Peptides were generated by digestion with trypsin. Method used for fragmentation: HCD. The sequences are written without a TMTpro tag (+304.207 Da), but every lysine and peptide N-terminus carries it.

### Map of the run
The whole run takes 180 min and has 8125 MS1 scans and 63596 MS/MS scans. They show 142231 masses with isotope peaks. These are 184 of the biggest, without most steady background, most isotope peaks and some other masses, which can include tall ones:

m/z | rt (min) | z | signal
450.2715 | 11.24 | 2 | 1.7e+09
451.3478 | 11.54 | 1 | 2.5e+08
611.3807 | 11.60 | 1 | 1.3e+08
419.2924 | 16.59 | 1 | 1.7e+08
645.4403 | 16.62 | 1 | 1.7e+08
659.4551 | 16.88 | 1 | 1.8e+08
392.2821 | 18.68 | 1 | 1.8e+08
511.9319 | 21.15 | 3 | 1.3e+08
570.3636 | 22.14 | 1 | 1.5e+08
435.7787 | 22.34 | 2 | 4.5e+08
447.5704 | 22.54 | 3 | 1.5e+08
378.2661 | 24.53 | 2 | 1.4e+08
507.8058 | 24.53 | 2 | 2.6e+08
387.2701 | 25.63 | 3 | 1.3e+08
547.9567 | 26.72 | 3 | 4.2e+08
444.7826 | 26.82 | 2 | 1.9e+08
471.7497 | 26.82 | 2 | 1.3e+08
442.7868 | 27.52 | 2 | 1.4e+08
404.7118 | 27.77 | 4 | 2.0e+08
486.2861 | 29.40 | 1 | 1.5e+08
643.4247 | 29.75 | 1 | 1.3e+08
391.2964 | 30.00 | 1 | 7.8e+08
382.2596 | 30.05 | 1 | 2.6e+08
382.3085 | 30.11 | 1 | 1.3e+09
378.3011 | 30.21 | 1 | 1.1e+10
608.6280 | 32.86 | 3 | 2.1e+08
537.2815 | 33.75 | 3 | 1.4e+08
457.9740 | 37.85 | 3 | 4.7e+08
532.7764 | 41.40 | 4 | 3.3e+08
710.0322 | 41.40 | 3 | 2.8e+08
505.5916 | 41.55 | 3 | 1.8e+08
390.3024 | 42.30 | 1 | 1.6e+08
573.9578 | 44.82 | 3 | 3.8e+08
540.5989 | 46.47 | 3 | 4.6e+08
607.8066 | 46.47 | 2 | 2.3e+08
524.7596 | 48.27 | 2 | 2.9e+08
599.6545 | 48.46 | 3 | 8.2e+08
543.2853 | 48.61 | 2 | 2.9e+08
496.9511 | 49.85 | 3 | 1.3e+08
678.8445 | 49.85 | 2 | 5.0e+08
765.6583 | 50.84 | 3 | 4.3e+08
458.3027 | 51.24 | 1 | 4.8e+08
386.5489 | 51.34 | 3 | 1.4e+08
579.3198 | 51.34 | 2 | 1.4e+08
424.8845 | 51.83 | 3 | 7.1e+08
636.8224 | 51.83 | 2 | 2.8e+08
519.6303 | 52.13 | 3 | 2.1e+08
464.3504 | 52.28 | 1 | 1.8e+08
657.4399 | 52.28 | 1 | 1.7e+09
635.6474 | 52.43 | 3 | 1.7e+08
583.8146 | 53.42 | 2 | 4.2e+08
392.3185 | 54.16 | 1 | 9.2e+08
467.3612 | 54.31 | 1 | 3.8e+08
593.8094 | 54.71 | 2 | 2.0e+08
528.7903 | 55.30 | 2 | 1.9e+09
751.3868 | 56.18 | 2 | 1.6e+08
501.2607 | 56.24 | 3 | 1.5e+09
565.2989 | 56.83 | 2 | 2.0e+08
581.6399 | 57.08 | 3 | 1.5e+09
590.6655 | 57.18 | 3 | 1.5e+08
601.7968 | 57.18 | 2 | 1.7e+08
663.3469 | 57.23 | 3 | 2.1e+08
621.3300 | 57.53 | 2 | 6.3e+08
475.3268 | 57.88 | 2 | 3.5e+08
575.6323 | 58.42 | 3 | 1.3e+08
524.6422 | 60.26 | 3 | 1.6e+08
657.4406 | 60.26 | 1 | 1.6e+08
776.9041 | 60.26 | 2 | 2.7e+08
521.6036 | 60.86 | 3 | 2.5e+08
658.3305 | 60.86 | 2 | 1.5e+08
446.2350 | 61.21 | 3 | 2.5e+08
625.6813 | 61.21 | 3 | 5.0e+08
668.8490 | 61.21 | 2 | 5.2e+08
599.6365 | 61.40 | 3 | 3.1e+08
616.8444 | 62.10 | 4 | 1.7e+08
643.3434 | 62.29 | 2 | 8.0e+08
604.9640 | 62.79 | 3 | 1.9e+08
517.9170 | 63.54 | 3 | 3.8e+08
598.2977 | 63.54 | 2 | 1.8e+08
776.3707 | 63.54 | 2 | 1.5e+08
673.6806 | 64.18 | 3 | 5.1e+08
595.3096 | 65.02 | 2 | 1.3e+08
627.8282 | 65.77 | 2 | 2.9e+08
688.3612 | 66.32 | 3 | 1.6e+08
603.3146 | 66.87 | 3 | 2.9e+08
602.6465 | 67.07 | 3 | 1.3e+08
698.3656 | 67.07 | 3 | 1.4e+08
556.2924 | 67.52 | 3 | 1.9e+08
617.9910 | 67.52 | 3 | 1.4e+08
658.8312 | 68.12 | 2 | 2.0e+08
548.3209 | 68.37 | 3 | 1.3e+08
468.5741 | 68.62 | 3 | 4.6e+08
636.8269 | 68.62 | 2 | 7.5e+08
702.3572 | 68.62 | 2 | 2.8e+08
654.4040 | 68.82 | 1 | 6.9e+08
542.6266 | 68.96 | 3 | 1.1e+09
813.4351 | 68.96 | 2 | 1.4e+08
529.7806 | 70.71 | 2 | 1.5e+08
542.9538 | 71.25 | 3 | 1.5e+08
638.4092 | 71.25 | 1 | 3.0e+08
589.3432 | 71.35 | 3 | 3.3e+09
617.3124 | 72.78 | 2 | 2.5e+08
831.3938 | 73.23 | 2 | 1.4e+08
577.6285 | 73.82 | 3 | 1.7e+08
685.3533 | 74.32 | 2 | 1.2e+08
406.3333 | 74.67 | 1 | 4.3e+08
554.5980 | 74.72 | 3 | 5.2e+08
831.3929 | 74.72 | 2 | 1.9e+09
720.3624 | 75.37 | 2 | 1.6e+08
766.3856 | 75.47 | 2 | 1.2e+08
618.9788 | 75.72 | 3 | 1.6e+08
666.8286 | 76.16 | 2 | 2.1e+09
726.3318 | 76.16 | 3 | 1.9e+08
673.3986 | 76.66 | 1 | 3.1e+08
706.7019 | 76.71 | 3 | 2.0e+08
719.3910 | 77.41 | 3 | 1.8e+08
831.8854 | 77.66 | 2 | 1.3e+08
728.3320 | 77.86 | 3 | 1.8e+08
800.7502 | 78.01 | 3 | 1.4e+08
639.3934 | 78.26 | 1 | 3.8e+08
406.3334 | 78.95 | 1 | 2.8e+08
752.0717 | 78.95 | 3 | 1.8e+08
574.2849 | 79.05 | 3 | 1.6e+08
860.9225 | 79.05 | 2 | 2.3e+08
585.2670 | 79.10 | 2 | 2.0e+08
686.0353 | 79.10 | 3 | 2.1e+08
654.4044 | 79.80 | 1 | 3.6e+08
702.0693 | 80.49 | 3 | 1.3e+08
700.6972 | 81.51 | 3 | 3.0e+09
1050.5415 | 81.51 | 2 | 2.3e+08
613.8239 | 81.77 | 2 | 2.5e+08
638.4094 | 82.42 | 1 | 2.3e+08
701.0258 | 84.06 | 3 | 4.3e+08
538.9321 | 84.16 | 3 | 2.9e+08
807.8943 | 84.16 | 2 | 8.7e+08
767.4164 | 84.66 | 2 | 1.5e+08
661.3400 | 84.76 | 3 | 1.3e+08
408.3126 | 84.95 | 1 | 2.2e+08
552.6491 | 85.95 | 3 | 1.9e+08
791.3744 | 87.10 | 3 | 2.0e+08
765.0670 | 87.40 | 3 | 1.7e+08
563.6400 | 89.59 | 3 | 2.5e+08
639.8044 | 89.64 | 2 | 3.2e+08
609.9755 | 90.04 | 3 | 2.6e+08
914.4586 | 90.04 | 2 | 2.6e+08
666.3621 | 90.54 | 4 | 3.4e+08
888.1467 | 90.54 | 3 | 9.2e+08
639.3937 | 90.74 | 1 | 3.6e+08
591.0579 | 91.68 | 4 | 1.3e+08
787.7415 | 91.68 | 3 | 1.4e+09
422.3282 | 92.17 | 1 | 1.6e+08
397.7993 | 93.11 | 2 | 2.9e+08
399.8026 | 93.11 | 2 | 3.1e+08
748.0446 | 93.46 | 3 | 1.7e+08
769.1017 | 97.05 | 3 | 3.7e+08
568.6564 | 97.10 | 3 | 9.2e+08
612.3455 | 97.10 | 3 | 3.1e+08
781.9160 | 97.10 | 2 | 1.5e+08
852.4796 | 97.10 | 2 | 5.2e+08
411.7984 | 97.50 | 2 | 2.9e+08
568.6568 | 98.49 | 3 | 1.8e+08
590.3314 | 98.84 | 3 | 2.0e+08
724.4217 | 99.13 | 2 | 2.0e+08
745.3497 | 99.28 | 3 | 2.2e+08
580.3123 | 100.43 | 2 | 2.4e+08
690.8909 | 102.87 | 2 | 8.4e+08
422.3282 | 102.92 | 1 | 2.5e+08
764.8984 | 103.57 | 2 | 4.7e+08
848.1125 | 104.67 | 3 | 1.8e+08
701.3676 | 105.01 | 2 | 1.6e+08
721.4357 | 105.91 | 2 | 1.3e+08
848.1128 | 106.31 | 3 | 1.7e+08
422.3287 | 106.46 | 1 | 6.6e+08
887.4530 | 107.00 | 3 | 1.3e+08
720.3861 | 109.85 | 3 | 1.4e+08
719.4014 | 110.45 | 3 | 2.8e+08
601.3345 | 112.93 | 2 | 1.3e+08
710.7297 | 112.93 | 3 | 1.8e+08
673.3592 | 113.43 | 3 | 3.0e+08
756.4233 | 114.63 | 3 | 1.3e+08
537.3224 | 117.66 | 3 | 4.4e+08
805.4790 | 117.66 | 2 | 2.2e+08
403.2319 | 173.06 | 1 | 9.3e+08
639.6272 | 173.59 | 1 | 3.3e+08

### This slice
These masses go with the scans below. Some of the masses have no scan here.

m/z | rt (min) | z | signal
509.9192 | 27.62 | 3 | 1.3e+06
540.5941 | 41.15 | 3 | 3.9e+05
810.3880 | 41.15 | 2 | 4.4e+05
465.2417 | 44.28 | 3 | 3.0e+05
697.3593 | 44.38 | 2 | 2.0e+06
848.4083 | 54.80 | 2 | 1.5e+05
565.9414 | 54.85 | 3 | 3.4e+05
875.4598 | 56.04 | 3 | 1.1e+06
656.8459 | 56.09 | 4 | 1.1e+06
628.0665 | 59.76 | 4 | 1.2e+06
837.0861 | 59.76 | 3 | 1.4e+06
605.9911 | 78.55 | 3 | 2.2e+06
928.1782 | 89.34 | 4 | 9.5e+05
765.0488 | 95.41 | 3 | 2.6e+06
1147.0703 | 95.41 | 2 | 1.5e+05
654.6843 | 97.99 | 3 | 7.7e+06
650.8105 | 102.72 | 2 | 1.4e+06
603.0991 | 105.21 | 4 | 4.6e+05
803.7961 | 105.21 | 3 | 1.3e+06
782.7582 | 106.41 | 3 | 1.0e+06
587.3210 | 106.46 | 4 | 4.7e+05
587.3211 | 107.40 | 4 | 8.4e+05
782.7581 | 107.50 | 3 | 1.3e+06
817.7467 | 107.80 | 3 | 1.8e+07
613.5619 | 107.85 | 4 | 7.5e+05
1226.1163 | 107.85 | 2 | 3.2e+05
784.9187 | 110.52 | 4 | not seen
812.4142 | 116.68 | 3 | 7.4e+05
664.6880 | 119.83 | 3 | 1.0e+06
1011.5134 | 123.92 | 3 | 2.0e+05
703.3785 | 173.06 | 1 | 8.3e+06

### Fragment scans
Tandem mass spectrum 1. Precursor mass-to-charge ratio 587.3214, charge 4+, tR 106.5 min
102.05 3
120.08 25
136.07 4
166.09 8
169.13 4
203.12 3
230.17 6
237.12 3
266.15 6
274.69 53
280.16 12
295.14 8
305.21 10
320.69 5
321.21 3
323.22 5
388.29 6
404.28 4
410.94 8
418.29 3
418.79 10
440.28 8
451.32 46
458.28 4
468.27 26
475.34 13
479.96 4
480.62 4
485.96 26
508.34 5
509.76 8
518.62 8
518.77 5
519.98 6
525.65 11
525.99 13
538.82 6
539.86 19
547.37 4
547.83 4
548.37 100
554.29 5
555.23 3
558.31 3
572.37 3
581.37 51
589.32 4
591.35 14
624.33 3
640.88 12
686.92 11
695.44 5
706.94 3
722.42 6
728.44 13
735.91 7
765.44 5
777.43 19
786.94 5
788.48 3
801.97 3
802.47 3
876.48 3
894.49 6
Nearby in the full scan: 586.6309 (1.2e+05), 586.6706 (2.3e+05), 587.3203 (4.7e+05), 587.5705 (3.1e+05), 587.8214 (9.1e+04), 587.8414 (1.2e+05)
Annotated peaks:
mz,ion
102.05,imm. E
120.08,imm. F
274.69,y2^2
305.21,intact tag
404.28,b1
418.79,b2^2
451.32,y1
475.34,b3^2
539.86,b4^2
548.37,y2
581.37,b5-H3PO4^2
686.92,b7-H3PO4^2
695.44,y3
735.91,b7^2
777.43,b8-H3PO4^2
Sequence: VKLET[Phospho]PNT[Phospho]FPK
Posterior probability: 99%

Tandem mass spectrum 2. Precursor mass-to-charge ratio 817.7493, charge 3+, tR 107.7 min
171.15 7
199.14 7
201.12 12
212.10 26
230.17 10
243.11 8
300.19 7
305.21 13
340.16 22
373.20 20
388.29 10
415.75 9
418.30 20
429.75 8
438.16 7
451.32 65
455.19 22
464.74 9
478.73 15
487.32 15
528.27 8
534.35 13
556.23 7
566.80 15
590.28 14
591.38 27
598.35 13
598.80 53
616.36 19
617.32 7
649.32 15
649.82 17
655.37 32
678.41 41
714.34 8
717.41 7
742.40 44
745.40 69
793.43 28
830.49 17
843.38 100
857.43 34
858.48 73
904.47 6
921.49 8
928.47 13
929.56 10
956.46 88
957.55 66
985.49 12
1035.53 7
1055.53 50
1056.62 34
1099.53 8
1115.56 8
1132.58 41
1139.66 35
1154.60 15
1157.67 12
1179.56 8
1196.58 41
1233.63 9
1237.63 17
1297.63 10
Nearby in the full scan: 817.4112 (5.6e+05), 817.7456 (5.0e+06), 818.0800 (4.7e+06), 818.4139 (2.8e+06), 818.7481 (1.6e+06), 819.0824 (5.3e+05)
Annotated peaks:
mz,ion
171.15,int(VV-CO)
199.14,int(VV)
201.12,int(VT)
212.10,int(PN)
243.11,int(NQ)
300.19,int(VVT)
305.21,intact tag
340.16,int(PNQ)
418.30,b1
451.32,y1
455.19,int(PNQD)
487.32,b2-H3PO4
534.35,y2-CH4SO
566.80,y8-CH4SO^2
590.28,y8-NH3^2
591.38,y3-CH4SO
598.35,y2
598.80,y8^2
616.36,b3-H3PO4
617.32,y9-CH4SO^2
649.32,y9^2
649.82,y9^2+i
655.37,y3
678.41,y4-CH4SO
714.34,b3
742.40,y4
745.40,b4-H3PO4
793.43,y5-CH4SO
843.38,b4
857.43,y5
858.48,b5-H3PO4
921.49,y6-CH4SO
928.47,a5
956.46,b5
957.55,b6-H3PO4
985.49,y6
1035.53,y7-CH4SO
1055.53,b6
1056.62,b7-H3PO4
1099.53,y7
1132.58,y8-CH4SO
1154.60,b7
1157.67,b8-H3PO4
1179.56,y8-NH3
1196.58,y8
1233.63,y9-CH4SO
1237.63,b8-H2O
1297.63,y9
Sequence: LS[Phospho]EEIVVTPNQDSGM[Oxidation]K
Posterior probability: 99%

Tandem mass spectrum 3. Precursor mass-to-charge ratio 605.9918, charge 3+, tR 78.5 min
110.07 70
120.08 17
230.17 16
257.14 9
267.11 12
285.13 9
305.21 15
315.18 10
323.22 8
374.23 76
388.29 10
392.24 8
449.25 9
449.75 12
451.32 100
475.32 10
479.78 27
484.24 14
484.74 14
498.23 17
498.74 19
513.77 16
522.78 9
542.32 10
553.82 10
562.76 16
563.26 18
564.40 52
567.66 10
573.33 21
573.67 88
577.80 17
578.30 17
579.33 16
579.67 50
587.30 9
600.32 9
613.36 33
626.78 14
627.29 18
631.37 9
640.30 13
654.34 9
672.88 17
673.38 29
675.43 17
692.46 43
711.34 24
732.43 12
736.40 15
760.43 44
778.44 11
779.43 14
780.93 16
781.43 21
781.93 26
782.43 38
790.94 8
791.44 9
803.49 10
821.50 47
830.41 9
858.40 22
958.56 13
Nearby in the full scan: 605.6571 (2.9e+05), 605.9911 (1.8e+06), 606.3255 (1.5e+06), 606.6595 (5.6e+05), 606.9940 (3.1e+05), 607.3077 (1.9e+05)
Annotated peaks:
mz,ion
110.07,imm. H
120.08,imm. F
257.14,int(FH-CO)
267.11,int(HE)
285.13,int(FH)
305.21,intact tag
449.25,b6-H3PO4^2
451.32,y1
479.78,y5^2
498.23,b6^2
498.74,b6^2+i
513.77,b7-H3PO4^2
542.32,b3-H3PO4
562.76,b7^2
563.26,b7^2+i
564.40,y2
573.33,precursor-H3PO4^3
577.80,b8-H3PO4^2
578.30,b8-H3PO4^2+i
600.32,precursor-NH3^3
613.36,b4-H3PO4
626.78,b8^2
627.29,b8^2+i
640.30,b3
672.88,y9^2
675.43,y3-NH3
692.46,y3
711.34,b4
760.43,b5-H3PO4
803.49,y4-H2O
821.50,y4
830.41,a5
858.40,b5
958.56,y5
Sequence: S[Phospho]PAAFHEQIK
Posterior probability: 99%

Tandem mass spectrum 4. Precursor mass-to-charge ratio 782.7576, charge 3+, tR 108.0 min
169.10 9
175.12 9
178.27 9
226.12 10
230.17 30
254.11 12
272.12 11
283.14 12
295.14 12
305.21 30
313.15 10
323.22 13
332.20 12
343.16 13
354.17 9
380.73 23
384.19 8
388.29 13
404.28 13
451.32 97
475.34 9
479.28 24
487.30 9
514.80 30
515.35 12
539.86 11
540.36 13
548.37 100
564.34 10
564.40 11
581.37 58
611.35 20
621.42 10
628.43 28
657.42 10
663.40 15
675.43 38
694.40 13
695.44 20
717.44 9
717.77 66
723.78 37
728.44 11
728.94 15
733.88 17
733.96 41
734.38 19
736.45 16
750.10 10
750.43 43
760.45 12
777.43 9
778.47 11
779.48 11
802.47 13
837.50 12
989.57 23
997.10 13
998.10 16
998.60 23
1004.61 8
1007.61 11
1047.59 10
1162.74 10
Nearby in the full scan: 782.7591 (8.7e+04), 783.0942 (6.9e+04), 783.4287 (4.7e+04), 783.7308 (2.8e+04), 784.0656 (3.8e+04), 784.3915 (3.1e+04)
Same neutral mass as scan 1, at another charge. Recurring here: scan 1's b1, b3^2, b4^2, y1, y2 and y3.
Annotated peaks:
mz,ion
305.21,intact tag
404.28,b1
451.32,y1
475.34,b3^2
539.86,b4^2
540.36,b4^2+i
548.37,y2
581.37,b5-H3PO4^2
657.42,int(KLE-H2O)
675.43,int(KLE)
695.44,y3
750.10,precursor-H3PO4^3
777.43,b8-H3PO4^2
778.47,y4-H3PO4
779.48,y4-H3PO4+i
989.57,y6-H3PO4
Sequence: VKLET[Phospho]PNT[Phospho]FPK
Posterior probability: 99%

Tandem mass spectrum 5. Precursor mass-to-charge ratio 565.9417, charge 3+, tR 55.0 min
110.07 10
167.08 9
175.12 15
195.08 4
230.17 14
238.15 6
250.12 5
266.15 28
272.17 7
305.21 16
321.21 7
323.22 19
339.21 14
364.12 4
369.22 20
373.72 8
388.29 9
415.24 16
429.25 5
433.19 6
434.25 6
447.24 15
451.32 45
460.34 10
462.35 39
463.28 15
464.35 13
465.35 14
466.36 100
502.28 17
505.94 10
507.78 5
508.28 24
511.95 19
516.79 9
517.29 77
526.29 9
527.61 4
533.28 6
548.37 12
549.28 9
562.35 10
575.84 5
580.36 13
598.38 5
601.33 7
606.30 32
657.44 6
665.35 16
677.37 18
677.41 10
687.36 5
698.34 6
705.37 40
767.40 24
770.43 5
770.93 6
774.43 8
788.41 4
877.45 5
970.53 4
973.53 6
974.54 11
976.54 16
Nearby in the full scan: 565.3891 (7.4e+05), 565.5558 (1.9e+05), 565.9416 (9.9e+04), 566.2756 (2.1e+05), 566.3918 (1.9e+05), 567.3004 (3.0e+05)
Annotated peaks:
mz,ion
305.21,intact tag
339.21,y3^2
373.72,y4-H3PO4^2
434.25,b1
447.24,y5-H3PO4^2
451.32,y1
533.28,precursor-H3PO4^3
549.28,b2
562.35,y2-H2O
580.36,y2
606.30,b3
677.37,a4
677.41,y3
687.36,b4-H2O
705.37,b4
788.41,b5-CH4SO
Sequence: EDGVM[Oxidation]S[Phospho]PEK
Posterior probability: 99%

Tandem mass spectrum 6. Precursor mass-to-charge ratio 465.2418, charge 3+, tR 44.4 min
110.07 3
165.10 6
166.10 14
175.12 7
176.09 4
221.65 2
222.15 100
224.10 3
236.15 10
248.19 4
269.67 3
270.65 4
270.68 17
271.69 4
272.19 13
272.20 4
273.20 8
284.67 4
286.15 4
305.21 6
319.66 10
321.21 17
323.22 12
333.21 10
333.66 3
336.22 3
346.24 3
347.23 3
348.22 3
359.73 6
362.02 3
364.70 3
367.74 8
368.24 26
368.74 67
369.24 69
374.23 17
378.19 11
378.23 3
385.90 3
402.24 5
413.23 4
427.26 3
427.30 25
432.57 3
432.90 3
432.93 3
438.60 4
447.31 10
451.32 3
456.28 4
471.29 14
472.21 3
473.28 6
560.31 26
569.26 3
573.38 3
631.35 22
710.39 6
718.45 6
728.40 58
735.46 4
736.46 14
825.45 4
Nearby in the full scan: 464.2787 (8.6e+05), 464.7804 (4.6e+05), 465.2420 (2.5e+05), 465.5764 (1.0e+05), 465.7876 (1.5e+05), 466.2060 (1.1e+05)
Annotated peaks:
mz,ion
175.12,y1
286.15,y2-NH3
305.21,intact tag
364.70,y7^2
402.24,y3
413.23,y8^2
471.29,b2-H3PO4
472.21,b1
473.28,y4
560.31,y5
569.26,b2
631.35,y6
710.39,y7-H2O
728.40,y7
825.45,y8
Sequence: S[Phospho]PPPASAVQR
Posterior probability: 99%

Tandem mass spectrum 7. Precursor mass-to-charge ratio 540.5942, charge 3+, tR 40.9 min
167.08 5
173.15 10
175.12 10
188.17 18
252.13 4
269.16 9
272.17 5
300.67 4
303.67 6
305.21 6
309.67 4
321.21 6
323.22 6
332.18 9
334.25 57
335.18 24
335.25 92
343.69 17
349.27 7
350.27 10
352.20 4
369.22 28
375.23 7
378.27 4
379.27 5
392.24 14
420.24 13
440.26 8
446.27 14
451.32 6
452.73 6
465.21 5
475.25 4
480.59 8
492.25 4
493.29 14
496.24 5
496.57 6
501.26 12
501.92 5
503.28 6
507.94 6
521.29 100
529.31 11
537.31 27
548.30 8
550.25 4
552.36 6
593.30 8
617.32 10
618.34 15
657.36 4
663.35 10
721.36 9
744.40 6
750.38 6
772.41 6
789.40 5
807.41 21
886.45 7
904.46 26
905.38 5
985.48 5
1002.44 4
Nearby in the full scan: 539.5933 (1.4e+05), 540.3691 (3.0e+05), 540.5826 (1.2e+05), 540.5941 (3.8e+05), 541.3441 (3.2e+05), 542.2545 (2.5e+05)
Annotated peaks:
mz,ion
175.12,y1
252.13,int(PPG)
269.16,y5^2
272.17,y2
303.67,y6-H3PO4^2
305.21,intact tag
332.18,y7-H3PO4^2
352.20,y3-NH3
369.22,y3
392.24,b1
440.26,y4
452.73,y10-H3PO4^2
493.29,a2
501.26,y11-H3PO4^2
503.28,b2-H2O
521.29,b2
537.31,y5
550.25,y11^2
618.34,b3
663.35,y7-H3PO4
750.38,y8-H3PO4
772.41,b5
807.41,y9-H3PO4
904.46,y10-H3PO4
905.38,y9
985.48,b8-H3PO4
1002.44,y10
Sequence: SEPPGSGS[Phospho]PAPPR
Posterior probability: 98%

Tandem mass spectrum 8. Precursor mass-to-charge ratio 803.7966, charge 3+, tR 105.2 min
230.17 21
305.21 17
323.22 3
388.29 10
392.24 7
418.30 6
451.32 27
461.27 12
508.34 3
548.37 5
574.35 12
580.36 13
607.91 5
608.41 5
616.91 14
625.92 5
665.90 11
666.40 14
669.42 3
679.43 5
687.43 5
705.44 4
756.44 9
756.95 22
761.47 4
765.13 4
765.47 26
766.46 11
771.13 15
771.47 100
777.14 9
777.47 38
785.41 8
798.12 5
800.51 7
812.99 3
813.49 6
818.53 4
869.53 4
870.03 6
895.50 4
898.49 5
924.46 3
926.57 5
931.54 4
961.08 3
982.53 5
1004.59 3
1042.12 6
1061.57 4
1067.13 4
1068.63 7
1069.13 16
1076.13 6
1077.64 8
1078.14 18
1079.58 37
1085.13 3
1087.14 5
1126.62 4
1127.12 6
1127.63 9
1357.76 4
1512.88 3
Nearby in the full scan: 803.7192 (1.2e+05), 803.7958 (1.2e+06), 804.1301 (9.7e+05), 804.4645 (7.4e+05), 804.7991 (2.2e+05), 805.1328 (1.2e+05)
Annotated peaks:
mz,ion
305.21,intact tag
392.24,b1
451.32,y1
461.27,b2-H3PO4
574.35,b3-H3PO4
580.36,y2
616.91,b6-H3PO4^2
665.90,b6^2
666.40,b6^2+i
679.43,y3
687.43,b4-H3PO4
756.44,y8^2
766.46,y4
771.13,precursor-H3PO4^3
785.41,b4
798.12,precursor-NH3^3
800.51,b5-H3PO4
812.99,y9^2
813.49,y9^2+i
869.53,y10^2
870.03,y10^2+i
895.50,y5
898.49,b5
982.53,y6
1061.57,y7-H2O
1079.58,y7
Sequence: SS[Phospho]ILIKPSESVEK
Posterior probability: 95%

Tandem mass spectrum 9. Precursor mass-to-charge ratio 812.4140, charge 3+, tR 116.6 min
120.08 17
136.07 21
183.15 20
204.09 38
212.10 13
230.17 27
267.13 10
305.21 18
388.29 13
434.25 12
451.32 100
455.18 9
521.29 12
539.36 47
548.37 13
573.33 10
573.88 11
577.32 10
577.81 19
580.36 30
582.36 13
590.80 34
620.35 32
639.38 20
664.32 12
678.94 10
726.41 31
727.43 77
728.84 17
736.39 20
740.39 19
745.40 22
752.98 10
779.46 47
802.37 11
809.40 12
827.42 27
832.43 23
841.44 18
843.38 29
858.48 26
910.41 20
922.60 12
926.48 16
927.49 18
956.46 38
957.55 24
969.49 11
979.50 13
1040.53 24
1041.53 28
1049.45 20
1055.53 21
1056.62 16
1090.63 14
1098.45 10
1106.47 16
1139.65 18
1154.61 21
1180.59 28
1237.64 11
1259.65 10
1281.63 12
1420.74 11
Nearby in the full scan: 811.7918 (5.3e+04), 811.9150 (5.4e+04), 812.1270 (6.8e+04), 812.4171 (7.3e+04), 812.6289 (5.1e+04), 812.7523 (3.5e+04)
Relative to scan 2, the neutral mass is about 16.01 Da lighter. The peaks in common include that scan's b4, b5, b6, b7 and y1. Shifted by that mass: that scan's y2 to 582.36, y3 to 639.38, y4 to 726.41, y5 to 841.44, y6 to 969.49.
Annotated peaks:
mz,ion
305.21,intact tag
451.32,y1
455.18,int(PNQD)
582.36,y2
590.80,y8^2
639.38,y3
726.41,y4
740.39,y11^2
745.40,b4-H3PO4
841.44,y5
843.38,b4
858.48,b5-H3PO4
956.46,b5
957.55,b6-H3PO4
969.49,y6
1055.53,b6
1056.62,b7-H3PO4
1154.61,b7
1180.59,y8
1237.64,b8-H2O
1281.63,y9
Sequence: LS[Phospho]EEIVVTPNQDSGMK
Posterior probability: 95%

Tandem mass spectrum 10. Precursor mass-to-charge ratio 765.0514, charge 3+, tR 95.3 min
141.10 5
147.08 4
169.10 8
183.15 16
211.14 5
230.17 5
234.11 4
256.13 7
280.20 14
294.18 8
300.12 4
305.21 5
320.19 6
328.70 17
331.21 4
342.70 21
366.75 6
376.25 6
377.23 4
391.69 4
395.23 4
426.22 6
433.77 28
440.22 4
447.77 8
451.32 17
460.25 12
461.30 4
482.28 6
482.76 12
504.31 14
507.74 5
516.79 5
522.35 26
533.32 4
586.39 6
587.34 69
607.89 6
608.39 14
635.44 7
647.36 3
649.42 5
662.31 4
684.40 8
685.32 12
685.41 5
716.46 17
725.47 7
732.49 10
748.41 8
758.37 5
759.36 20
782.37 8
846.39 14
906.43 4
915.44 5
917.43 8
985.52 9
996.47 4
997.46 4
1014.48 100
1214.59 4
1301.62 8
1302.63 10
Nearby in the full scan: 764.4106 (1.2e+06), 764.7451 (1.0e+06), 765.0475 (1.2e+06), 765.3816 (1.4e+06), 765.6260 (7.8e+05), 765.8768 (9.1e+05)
Annotated peaks:
mz,ion
141.10,int(PA-CO)
169.10,int(PA)
183.15,int(PI-CO)
211.14,int(PI)
256.13,int(PAS)
300.12,int(PSD)
305.21,intact tag
331.21,y3
376.25,b1
395.23,int(PPIS)
460.25,y4
504.31,b2
507.74,y10^2
587.34,b3-H3PO4
662.31,y6
684.40,b4-H3PO4
685.32,b3
759.36,y7
782.37,b4
846.39,y8
917.43,y9
996.47,y10-H2O
1014.48,y10
1214.59,y12
1301.62,y13
1302.63,y13+i
Sequence: AQT[Phospho]PPISSLPASPSDEVGR
Posterior probability: 99%

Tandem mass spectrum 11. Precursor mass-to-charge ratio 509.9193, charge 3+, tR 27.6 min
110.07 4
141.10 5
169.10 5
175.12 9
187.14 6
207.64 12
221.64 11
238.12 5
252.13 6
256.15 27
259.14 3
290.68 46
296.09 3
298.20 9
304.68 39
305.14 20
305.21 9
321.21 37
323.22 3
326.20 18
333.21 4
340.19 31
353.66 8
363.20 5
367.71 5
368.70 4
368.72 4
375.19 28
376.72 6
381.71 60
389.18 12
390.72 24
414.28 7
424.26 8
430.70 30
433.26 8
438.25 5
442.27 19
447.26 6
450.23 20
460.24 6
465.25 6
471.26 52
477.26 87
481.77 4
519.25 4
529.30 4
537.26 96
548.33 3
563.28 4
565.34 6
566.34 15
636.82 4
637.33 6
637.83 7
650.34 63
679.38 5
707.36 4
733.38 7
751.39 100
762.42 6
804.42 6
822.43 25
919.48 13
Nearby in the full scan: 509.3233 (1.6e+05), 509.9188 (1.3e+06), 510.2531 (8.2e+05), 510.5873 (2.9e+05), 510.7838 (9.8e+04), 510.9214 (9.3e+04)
Annotated peaks:
mz,ion
110.07,imm. H
141.10,int(PA-CO)
169.10,int(PA)
175.12,y1
221.64,b1^2
256.15,b2-H3PO4^2
259.14,y2-NH3
304.68,b3-H3PO4^2
305.14,b2^2
305.21,intact tag
340.19,b4-H3PO4^2
353.66,b3^2
363.20,y3
375.19,int(ISSS)
389.18,b4^2
390.72,b5-H3PO4^2
414.28,a1
430.70,b5-H2O^2
442.27,b1
447.26,b6-H3PO4^2
450.23,y4
460.24,y9^2
477.26,precursor-H3PO4^3
519.25,y5-H2O
537.26,y5
650.34,y6
679.38,b4-H3PO4
733.38,y7-H2O
751.39,y7
804.42,y8-H2O
822.43,y8
919.48,y9
Sequence: HS[Phospho]PATISSSTR
Posterior probability: 99%

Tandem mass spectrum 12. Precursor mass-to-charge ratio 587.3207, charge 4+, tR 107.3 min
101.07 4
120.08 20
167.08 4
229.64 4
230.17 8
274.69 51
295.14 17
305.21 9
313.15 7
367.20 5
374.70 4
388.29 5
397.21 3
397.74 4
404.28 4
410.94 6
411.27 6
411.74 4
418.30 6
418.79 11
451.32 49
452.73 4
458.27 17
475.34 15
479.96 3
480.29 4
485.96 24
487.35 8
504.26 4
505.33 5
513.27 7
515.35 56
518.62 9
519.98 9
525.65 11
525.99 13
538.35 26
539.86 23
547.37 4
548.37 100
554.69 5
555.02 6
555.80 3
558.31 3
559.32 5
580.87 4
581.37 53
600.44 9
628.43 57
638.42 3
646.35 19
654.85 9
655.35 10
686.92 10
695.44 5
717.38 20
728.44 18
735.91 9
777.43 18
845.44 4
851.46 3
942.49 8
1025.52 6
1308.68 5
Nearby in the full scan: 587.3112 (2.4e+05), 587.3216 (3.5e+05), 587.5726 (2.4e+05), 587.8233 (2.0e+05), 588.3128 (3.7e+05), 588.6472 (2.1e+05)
Same neutral mass as scan 4, at another charge. Recurring here: that scan's b1, b3^2, b4^2, y1, y2 and y3.
Annotated peaks:
mz,ion
120.08,imm. F
274.69,y2^2
305.21,intact tag
404.28,b1
418.79,b2^2
451.32,y1
475.34,b3^2
539.86,b4^2
548.37,y2
581.37,b5-H3PO4^2
686.92,b7-H3PO4^2
695.44,y3
735.91,b7^2
777.43,b8-H3PO4^2
Sequence: VKLET[Phospho]PNT[Phospho]FPK
Posterior probability: 99%

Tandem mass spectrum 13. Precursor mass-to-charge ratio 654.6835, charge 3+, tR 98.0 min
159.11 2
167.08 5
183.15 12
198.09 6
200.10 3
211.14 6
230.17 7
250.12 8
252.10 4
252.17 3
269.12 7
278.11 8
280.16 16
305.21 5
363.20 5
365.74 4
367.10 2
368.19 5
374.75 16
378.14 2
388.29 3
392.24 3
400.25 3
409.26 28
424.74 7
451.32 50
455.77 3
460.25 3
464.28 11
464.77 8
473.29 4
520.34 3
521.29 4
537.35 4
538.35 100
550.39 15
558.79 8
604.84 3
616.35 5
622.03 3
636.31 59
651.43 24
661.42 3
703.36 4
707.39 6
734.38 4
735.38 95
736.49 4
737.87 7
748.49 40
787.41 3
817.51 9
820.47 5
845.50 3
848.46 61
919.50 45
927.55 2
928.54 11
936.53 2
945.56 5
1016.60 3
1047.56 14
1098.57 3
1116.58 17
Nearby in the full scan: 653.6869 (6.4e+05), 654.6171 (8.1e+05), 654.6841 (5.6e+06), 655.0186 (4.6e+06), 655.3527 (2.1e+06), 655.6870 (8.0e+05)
Annotated peaks: -
Sequence: no confident match

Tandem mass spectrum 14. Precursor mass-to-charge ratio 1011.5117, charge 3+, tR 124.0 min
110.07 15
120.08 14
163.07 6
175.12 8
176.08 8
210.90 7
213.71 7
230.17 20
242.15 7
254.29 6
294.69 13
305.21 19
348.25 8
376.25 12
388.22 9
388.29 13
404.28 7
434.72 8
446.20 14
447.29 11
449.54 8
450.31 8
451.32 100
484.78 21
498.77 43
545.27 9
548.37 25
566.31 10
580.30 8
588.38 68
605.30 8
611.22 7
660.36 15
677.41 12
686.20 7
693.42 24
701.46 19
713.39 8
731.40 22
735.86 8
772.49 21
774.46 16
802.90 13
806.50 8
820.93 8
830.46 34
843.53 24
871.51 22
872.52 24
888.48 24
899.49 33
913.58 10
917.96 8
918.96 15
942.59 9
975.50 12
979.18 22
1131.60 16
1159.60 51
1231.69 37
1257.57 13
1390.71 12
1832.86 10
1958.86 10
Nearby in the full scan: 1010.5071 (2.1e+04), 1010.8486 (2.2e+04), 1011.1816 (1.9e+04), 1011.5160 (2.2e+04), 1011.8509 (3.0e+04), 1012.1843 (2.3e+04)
Annotated peaks:
mz,ion
110.07,imm. H
120.08,imm. F
242.15,int(VAA)
294.69,y2^2
305.21,intact tag
446.20,int(PSFN)
451.32,y1
545.27,int(PSFNV)
588.38,y2
660.36,b5
701.46,y3
713.39,b6-H2O
731.40,b6
772.49,y4
830.46,b7
843.53,y5
888.48,y14^2
899.49,b8-H3PO4
942.59,y6
1159.60,b10-H3PO4
1231.69,y9
1257.57,b10
1958.86,b17-NH3
Sequence: GGPGSAVS[Phospho]PYPSFNVSSDVAALHK
Posterior probability: 99%

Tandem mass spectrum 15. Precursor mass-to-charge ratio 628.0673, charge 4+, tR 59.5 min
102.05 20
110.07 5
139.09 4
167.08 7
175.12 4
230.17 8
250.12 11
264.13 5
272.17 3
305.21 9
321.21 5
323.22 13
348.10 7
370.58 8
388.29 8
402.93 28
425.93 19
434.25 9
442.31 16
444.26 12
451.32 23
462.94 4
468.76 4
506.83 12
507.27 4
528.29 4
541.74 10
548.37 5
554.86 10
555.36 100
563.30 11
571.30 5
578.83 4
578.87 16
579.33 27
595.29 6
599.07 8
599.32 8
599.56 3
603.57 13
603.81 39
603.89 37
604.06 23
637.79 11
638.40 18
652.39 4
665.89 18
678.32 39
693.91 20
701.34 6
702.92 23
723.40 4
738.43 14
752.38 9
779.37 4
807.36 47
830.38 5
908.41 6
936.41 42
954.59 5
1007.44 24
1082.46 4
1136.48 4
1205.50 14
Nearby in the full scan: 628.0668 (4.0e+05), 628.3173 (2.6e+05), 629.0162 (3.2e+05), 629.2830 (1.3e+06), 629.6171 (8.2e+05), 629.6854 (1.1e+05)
Annotated peaks:
mz,ion
102.05,imm. E
305.21,intact tag
370.58,y4^3
402.93,y5^3
434.25,b1
442.31,y2^2
451.32,y1
506.83,y3^2
555.36,y4^2
563.30,b2
603.57,precursor-H3PO4^4
603.89,y5^2
638.40,y6-H3PO4^2
678.32,b3
702.92,y7-H3PO4^2
738.43,y8-H3PO4^2
779.37,a4
807.36,b4
908.41,a5
936.41,b5
1007.44,b6
1136.48,b7
1205.50,b8-H3PO4
Sequence: EEDEEAES[Phospho]PPEKK
Posterior probability: 99%

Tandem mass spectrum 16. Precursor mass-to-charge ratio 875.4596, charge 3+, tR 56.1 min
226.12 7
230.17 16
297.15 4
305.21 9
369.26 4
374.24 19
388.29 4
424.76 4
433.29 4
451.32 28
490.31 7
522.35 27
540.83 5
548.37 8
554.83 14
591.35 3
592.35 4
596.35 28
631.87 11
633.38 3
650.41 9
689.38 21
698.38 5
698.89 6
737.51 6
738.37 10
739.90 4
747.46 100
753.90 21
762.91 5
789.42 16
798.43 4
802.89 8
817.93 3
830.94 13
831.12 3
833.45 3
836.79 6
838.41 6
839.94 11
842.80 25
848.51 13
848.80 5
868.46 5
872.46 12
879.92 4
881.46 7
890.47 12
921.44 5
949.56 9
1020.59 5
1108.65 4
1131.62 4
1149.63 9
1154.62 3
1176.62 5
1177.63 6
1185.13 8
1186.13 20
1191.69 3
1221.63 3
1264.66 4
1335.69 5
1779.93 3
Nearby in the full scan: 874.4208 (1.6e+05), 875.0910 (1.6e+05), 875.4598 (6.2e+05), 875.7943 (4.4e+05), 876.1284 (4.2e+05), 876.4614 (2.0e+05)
Annotated peaks:
mz,ion
226.12,int(PQ)
297.15,int(PQA)
305.21,intact tag
369.26,b1^2
374.24,y4^2
424.76,y5^2
433.29,b2^2
451.32,y1
490.31,b3^2
522.35,y2
554.83,b4^2
596.35,b5-H3PO4^2
631.87,b6-H3PO4^2
633.38,y3-NH3
650.41,y3
689.38,b7-H3PO4^2
737.51,b1
738.37,b7^2
747.46,y4
753.90,b8-H3PO4^2
789.42,b9-H3PO4^2
802.89,b8^2
838.41,b9^2
839.94,b10-H3PO4^2
842.80,precursor-H3PO4^3
848.51,y5
879.92,b10-H2O^2
890.47,b11-H3PO4^2
949.56,y6
1020.59,y7
1108.65,b4
1131.62,y8-H2O
1149.63,y8
1191.69,b5-H3PO4
1264.66,y9
1335.69,y10
1779.93,b11-H3PO4
Sequence: KQNET[Phospho]ADEATTPQAK
Posterior probability: 99%

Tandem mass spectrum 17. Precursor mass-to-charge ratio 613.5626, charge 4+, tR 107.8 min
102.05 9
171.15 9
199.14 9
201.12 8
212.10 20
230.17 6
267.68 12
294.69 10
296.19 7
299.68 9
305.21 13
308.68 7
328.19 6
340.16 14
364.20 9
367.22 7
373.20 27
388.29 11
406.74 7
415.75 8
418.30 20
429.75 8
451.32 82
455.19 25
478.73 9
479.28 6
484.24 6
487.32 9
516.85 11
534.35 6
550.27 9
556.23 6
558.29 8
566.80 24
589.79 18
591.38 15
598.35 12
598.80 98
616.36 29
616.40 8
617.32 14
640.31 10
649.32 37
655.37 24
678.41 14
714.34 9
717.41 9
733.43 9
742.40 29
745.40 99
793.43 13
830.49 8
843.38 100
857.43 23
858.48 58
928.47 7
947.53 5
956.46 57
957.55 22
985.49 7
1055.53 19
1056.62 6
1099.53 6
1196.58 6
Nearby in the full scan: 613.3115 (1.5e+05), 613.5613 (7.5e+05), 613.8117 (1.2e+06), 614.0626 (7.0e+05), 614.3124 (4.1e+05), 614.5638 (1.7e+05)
Same neutral mass as scan 2, in a different charge state and at about the same time. The peaks in common include scan 2's y3, y4, y5, y6, y7, y8, y8^2 and y9^2.
Annotated peaks:
mz,ion
102.05,imm. E
171.15,int(VV-CO)
199.14,int(VV)
201.12,int(VT)
212.10,int(PN)
267.68,y2-CH4SO^2
296.19,y3-CH4SO^2
299.68,y2^2
305.21,intact tag
328.19,y3^2
340.16,int(PNQ)
418.30,b1
451.32,y1
455.19,int(PNQD)
484.24,y6-H2O^2
487.32,b2-H3PO4
534.35,y2-CH4SO
550.27,y7^2
566.80,y8-CH4SO^2
589.79,y8-H2O^2
591.38,y3-CH4SO
598.35,y2
598.80,y8^2
616.36,b3-H3PO4
617.32,y9-CH4SO^2
640.31,y9-H2O^2
649.32,y9^2
655.37,y3
678.41,y4-CH4SO
714.34,b3
742.40,y4
745.40,b4-H3PO4
793.43,y5-CH4SO
843.38,b4
857.43,y5
858.48,b5-H3PO4
928.47,a5
956.46,b5
957.55,b6-H3PO4
985.49,y6
1055.53,b6
1056.62,b7-H3PO4
1099.53,y7
1196.58,y8
Sequence: LS[Phospho]EEIVVTPNQDSGM[Oxidation]K
Posterior probability: 99%

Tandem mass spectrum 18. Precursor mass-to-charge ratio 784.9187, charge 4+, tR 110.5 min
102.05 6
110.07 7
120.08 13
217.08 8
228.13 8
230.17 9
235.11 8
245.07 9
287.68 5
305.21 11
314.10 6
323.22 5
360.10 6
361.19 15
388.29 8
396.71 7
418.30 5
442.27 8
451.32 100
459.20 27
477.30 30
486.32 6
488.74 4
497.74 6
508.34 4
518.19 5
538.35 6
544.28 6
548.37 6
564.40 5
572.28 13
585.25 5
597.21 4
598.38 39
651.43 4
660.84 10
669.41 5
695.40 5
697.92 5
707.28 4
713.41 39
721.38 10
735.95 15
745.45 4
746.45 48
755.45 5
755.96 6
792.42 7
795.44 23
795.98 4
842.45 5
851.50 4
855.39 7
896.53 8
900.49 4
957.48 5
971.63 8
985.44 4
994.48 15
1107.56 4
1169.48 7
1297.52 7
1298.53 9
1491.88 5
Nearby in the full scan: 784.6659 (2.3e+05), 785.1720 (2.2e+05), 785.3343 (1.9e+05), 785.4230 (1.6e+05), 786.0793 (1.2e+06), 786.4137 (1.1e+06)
Annotated peaks:
mz,ion
305.21,intact tag
442.27,y4
477.30,b2
486.32,y6^2
518.19,int(PM[Oxidation]ASD)
669.41,y10-H3PO4^2
697.92,y11-H3PO4^2
721.38,b4
746.45,y12-H3PO4^2
792.42,b5
795.44,y12^2
795.98,y13-H3PO4^2
900.49,y14-NH3^2
971.63,y6
994.48,b7
1107.56,b8
1491.88,y12-H3PO4
Sequence: TAPM[Oxidation]ASDLNVQVPGPTVS[Phospho]PKPLGR
Posterior probability: 75%
Lower-ranked matches: TAPM[Oxidation]ASDLNVQVPGPT[Phospho]VSPKPLGR (prob. 10%)
The site of the modification is ambiguous.

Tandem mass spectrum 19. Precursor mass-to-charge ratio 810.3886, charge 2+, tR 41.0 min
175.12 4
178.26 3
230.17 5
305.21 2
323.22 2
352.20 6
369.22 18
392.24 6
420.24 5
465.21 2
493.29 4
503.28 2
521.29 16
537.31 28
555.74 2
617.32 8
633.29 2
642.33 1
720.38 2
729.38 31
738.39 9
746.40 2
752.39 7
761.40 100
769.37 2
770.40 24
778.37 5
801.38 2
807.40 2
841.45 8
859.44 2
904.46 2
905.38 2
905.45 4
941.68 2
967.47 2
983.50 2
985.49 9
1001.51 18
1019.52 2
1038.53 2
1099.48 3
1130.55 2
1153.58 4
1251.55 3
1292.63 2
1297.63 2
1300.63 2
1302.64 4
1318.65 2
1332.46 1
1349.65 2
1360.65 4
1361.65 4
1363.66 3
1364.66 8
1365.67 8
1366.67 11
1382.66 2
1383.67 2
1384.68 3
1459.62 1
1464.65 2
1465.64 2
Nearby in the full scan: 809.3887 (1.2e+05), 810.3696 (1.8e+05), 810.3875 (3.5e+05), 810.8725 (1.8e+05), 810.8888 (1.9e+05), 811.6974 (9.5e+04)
The same neutral mass as scan 7, at another charge and at about the same time. The peaks in common include that scan's b1, b2, y1, y3, y5 and y9.
Annotated peaks:
mz,ion
175.12,y1
305.21,intact tag
352.20,y3-NH3
369.22,y3
392.24,b1
493.29,a2
503.28,b2-H2O
521.29,b2
537.31,y5
761.40,precursor-H3PO4^2
801.38,precursor-H2O^2
807.40,y9-H3PO4
859.44,b6
904.46,y10-H3PO4
905.38,y9
985.49,b8-H3PO4
1001.51,y11-H3PO4
1099.48,y11
1130.55,y12-H3PO4
1153.58,b10-H3PO4
1251.55,b10
Sequence: SEPPGSGS[Phospho]PAPPR
Posterior probability: 98%

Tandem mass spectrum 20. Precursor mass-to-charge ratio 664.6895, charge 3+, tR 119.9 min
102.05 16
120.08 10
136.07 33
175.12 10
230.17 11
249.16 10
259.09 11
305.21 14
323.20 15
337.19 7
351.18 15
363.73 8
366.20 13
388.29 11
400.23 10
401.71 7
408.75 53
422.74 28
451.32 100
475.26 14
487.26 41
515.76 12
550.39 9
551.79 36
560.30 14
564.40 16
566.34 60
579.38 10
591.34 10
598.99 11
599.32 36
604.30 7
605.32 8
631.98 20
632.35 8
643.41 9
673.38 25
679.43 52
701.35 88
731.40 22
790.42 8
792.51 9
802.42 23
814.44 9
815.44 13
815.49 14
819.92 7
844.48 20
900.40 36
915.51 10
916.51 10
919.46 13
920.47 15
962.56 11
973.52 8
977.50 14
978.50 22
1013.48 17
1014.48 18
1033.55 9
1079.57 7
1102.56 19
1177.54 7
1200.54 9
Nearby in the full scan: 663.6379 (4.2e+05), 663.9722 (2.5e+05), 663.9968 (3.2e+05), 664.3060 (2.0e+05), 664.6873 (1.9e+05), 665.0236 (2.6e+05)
Annotated peaks:
mz,ion
102.05,imm. E
305.21,intact tag
451.32,y1
566.34,y2
591.34,b3
679.43,y3
701.35,y9^2
731.40,b5-H3PO4
792.51,y4
844.48,b6-H3PO4
973.52,b7-H3PO4
1102.56,b8-H3PO4
1200.54,b8
Sequence: TANAS[Phospho]LEEIIDK
Posterior probability: 95%

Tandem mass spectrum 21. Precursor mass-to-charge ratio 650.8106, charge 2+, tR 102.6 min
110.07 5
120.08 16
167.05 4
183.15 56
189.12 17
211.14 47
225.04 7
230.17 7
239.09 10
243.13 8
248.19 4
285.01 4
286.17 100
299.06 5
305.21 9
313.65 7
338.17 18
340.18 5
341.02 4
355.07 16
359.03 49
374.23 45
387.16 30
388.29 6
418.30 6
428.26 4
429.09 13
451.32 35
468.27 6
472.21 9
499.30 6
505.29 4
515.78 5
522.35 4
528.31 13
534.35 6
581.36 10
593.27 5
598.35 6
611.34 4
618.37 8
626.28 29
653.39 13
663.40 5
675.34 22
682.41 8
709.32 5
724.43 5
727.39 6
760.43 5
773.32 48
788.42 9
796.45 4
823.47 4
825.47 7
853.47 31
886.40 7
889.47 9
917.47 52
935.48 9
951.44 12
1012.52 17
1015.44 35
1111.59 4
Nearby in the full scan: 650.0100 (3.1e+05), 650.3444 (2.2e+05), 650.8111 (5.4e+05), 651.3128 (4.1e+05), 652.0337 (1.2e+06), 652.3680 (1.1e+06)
Annotated peaks:
mz,ion
189.12,y2
286.17,y3
305.21,intact tag
340.18,int(LEP)
472.21,b1
626.28,b3
709.32,b4-CH4SO
773.32,b4
788.42,b5-H3PO4
886.40,b5
917.47,b6-H3PO4
951.44,b6-CH4SO
1015.44,b6
Sequence: S[Phospho]PGM[Oxidation]LEPLG
Posterior probability: 98%

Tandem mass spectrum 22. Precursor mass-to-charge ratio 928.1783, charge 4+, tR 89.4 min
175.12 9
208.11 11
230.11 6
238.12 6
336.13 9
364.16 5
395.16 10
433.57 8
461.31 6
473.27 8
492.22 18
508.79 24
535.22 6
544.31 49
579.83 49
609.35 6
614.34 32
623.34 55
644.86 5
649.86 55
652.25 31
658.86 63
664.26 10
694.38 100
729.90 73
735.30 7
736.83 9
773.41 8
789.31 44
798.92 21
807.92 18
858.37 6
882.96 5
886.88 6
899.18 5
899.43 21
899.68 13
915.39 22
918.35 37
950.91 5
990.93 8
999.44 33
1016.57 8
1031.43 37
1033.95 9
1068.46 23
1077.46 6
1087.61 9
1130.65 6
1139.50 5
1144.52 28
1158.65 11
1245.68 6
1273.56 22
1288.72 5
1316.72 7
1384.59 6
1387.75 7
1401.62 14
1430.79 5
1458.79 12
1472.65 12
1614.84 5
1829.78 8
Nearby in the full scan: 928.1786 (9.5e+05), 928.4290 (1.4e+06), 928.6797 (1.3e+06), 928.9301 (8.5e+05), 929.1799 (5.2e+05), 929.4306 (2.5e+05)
Annotated peaks:
mz,ion
175.12,y1
858.37,b13^2
886.88,b14^2
1273.56,b8
Sequence: DFY[Phospho]AAHPSADAANGSNEDRGEVADEEKR
Posterior probability: 50%

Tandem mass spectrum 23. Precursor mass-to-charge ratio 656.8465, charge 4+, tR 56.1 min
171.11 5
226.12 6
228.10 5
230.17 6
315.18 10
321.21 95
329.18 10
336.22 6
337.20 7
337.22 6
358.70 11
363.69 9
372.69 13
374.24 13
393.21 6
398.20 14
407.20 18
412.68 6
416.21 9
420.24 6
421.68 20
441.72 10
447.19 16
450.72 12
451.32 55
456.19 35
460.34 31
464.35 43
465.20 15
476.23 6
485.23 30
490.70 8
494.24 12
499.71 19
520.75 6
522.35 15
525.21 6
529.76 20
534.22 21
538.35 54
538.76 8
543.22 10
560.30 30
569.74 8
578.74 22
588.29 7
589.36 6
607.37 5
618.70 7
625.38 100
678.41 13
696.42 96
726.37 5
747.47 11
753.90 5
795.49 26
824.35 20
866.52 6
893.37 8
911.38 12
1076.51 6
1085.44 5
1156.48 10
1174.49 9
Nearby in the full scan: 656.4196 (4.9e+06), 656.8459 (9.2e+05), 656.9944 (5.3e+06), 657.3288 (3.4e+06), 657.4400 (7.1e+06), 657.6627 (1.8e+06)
Annotated peaks:
mz,ion
374.24,y4^2
451.32,y1
522.35,y2
747.47,y4
753.90,b8-H3PO4^2
Sequence: KQNET[Phospho]ADEATTPQAK
Posterior probability: 45%
Lower-ranked matches: KQNETADEATT[Phospho]PQAK (prob. 10%)
The site of the modification is ambiguous.

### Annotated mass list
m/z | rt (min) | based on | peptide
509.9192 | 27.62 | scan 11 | HS[Phospho]PATISSSTR
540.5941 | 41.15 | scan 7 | SEPPGSGS[Phospho]PAPPR
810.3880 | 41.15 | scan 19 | SEPPGSGS[Phospho]PAPPR
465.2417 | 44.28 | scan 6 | S[Phospho]PPPASAVQR
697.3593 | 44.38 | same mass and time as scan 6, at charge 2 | S[Phospho]PPPASAVQR
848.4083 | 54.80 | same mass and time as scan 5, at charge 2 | EDGVM[Oxidation]S[Phospho]PEK
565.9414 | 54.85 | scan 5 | EDGVM[Oxidation]S[Phospho]PEK
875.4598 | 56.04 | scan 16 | KQNET[Phospho]ADEATTPQAK
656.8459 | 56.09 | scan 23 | KQNET[Phospho]ADEATTPQAK (only a guess)
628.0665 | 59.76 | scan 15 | EEDEEAES[Phospho]PPEKK
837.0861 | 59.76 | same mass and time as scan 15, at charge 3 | EEDEEAES[Phospho]PPEKK
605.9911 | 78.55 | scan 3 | S[Phospho]PAAFHEQIK
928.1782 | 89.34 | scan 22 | DFY[Phospho]AAHPSADAANGSNEDRGEVADEEKR (only a guess)
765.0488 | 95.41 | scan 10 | AQT[Phospho]PPISSLPASPSDEVGR
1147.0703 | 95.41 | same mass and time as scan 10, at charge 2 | AQT[Phospho]PPISSLPASPSDEVGR
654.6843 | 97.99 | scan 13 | unknown
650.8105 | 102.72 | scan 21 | S[Phospho]PGM[Oxidation]LEPLG
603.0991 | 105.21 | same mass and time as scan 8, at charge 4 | SS[Phospho]ILIKPSESVEK
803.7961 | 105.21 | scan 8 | SS[Phospho]ILIKPSESVEK
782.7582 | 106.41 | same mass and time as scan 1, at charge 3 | VKLET[Phospho]PNT[Phospho]FPK
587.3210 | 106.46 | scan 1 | VKLET[Phospho]PNT[Phospho]FPK
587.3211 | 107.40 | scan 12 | VKLET[Phospho]PNT[Phospho]FPK
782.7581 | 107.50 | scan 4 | VKLET[Phospho]PNT[Phospho]FPK
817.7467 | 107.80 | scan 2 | LS[Phospho]EEIVVTPNQDSGM[Oxidation]K
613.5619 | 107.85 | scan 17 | LS[Phospho]EEIVVTPNQDSGM[Oxidation]K
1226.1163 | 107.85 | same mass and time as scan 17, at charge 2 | LS[Phospho]EEIVVTPNQDSGM[Oxidation]K
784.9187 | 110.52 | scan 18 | TAPM[Oxidation]ASDLNVQVPGPTVS[Phospho]PKPLGR (site uncertain)
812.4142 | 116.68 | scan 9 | LS[Phospho]EEIVVTPNQDSGMK
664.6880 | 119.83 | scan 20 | TANAS[Phospho]LEEIIDK
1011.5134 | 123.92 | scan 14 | GGPGSAVS[Phospho]PYPSFNVSSDVAALHK
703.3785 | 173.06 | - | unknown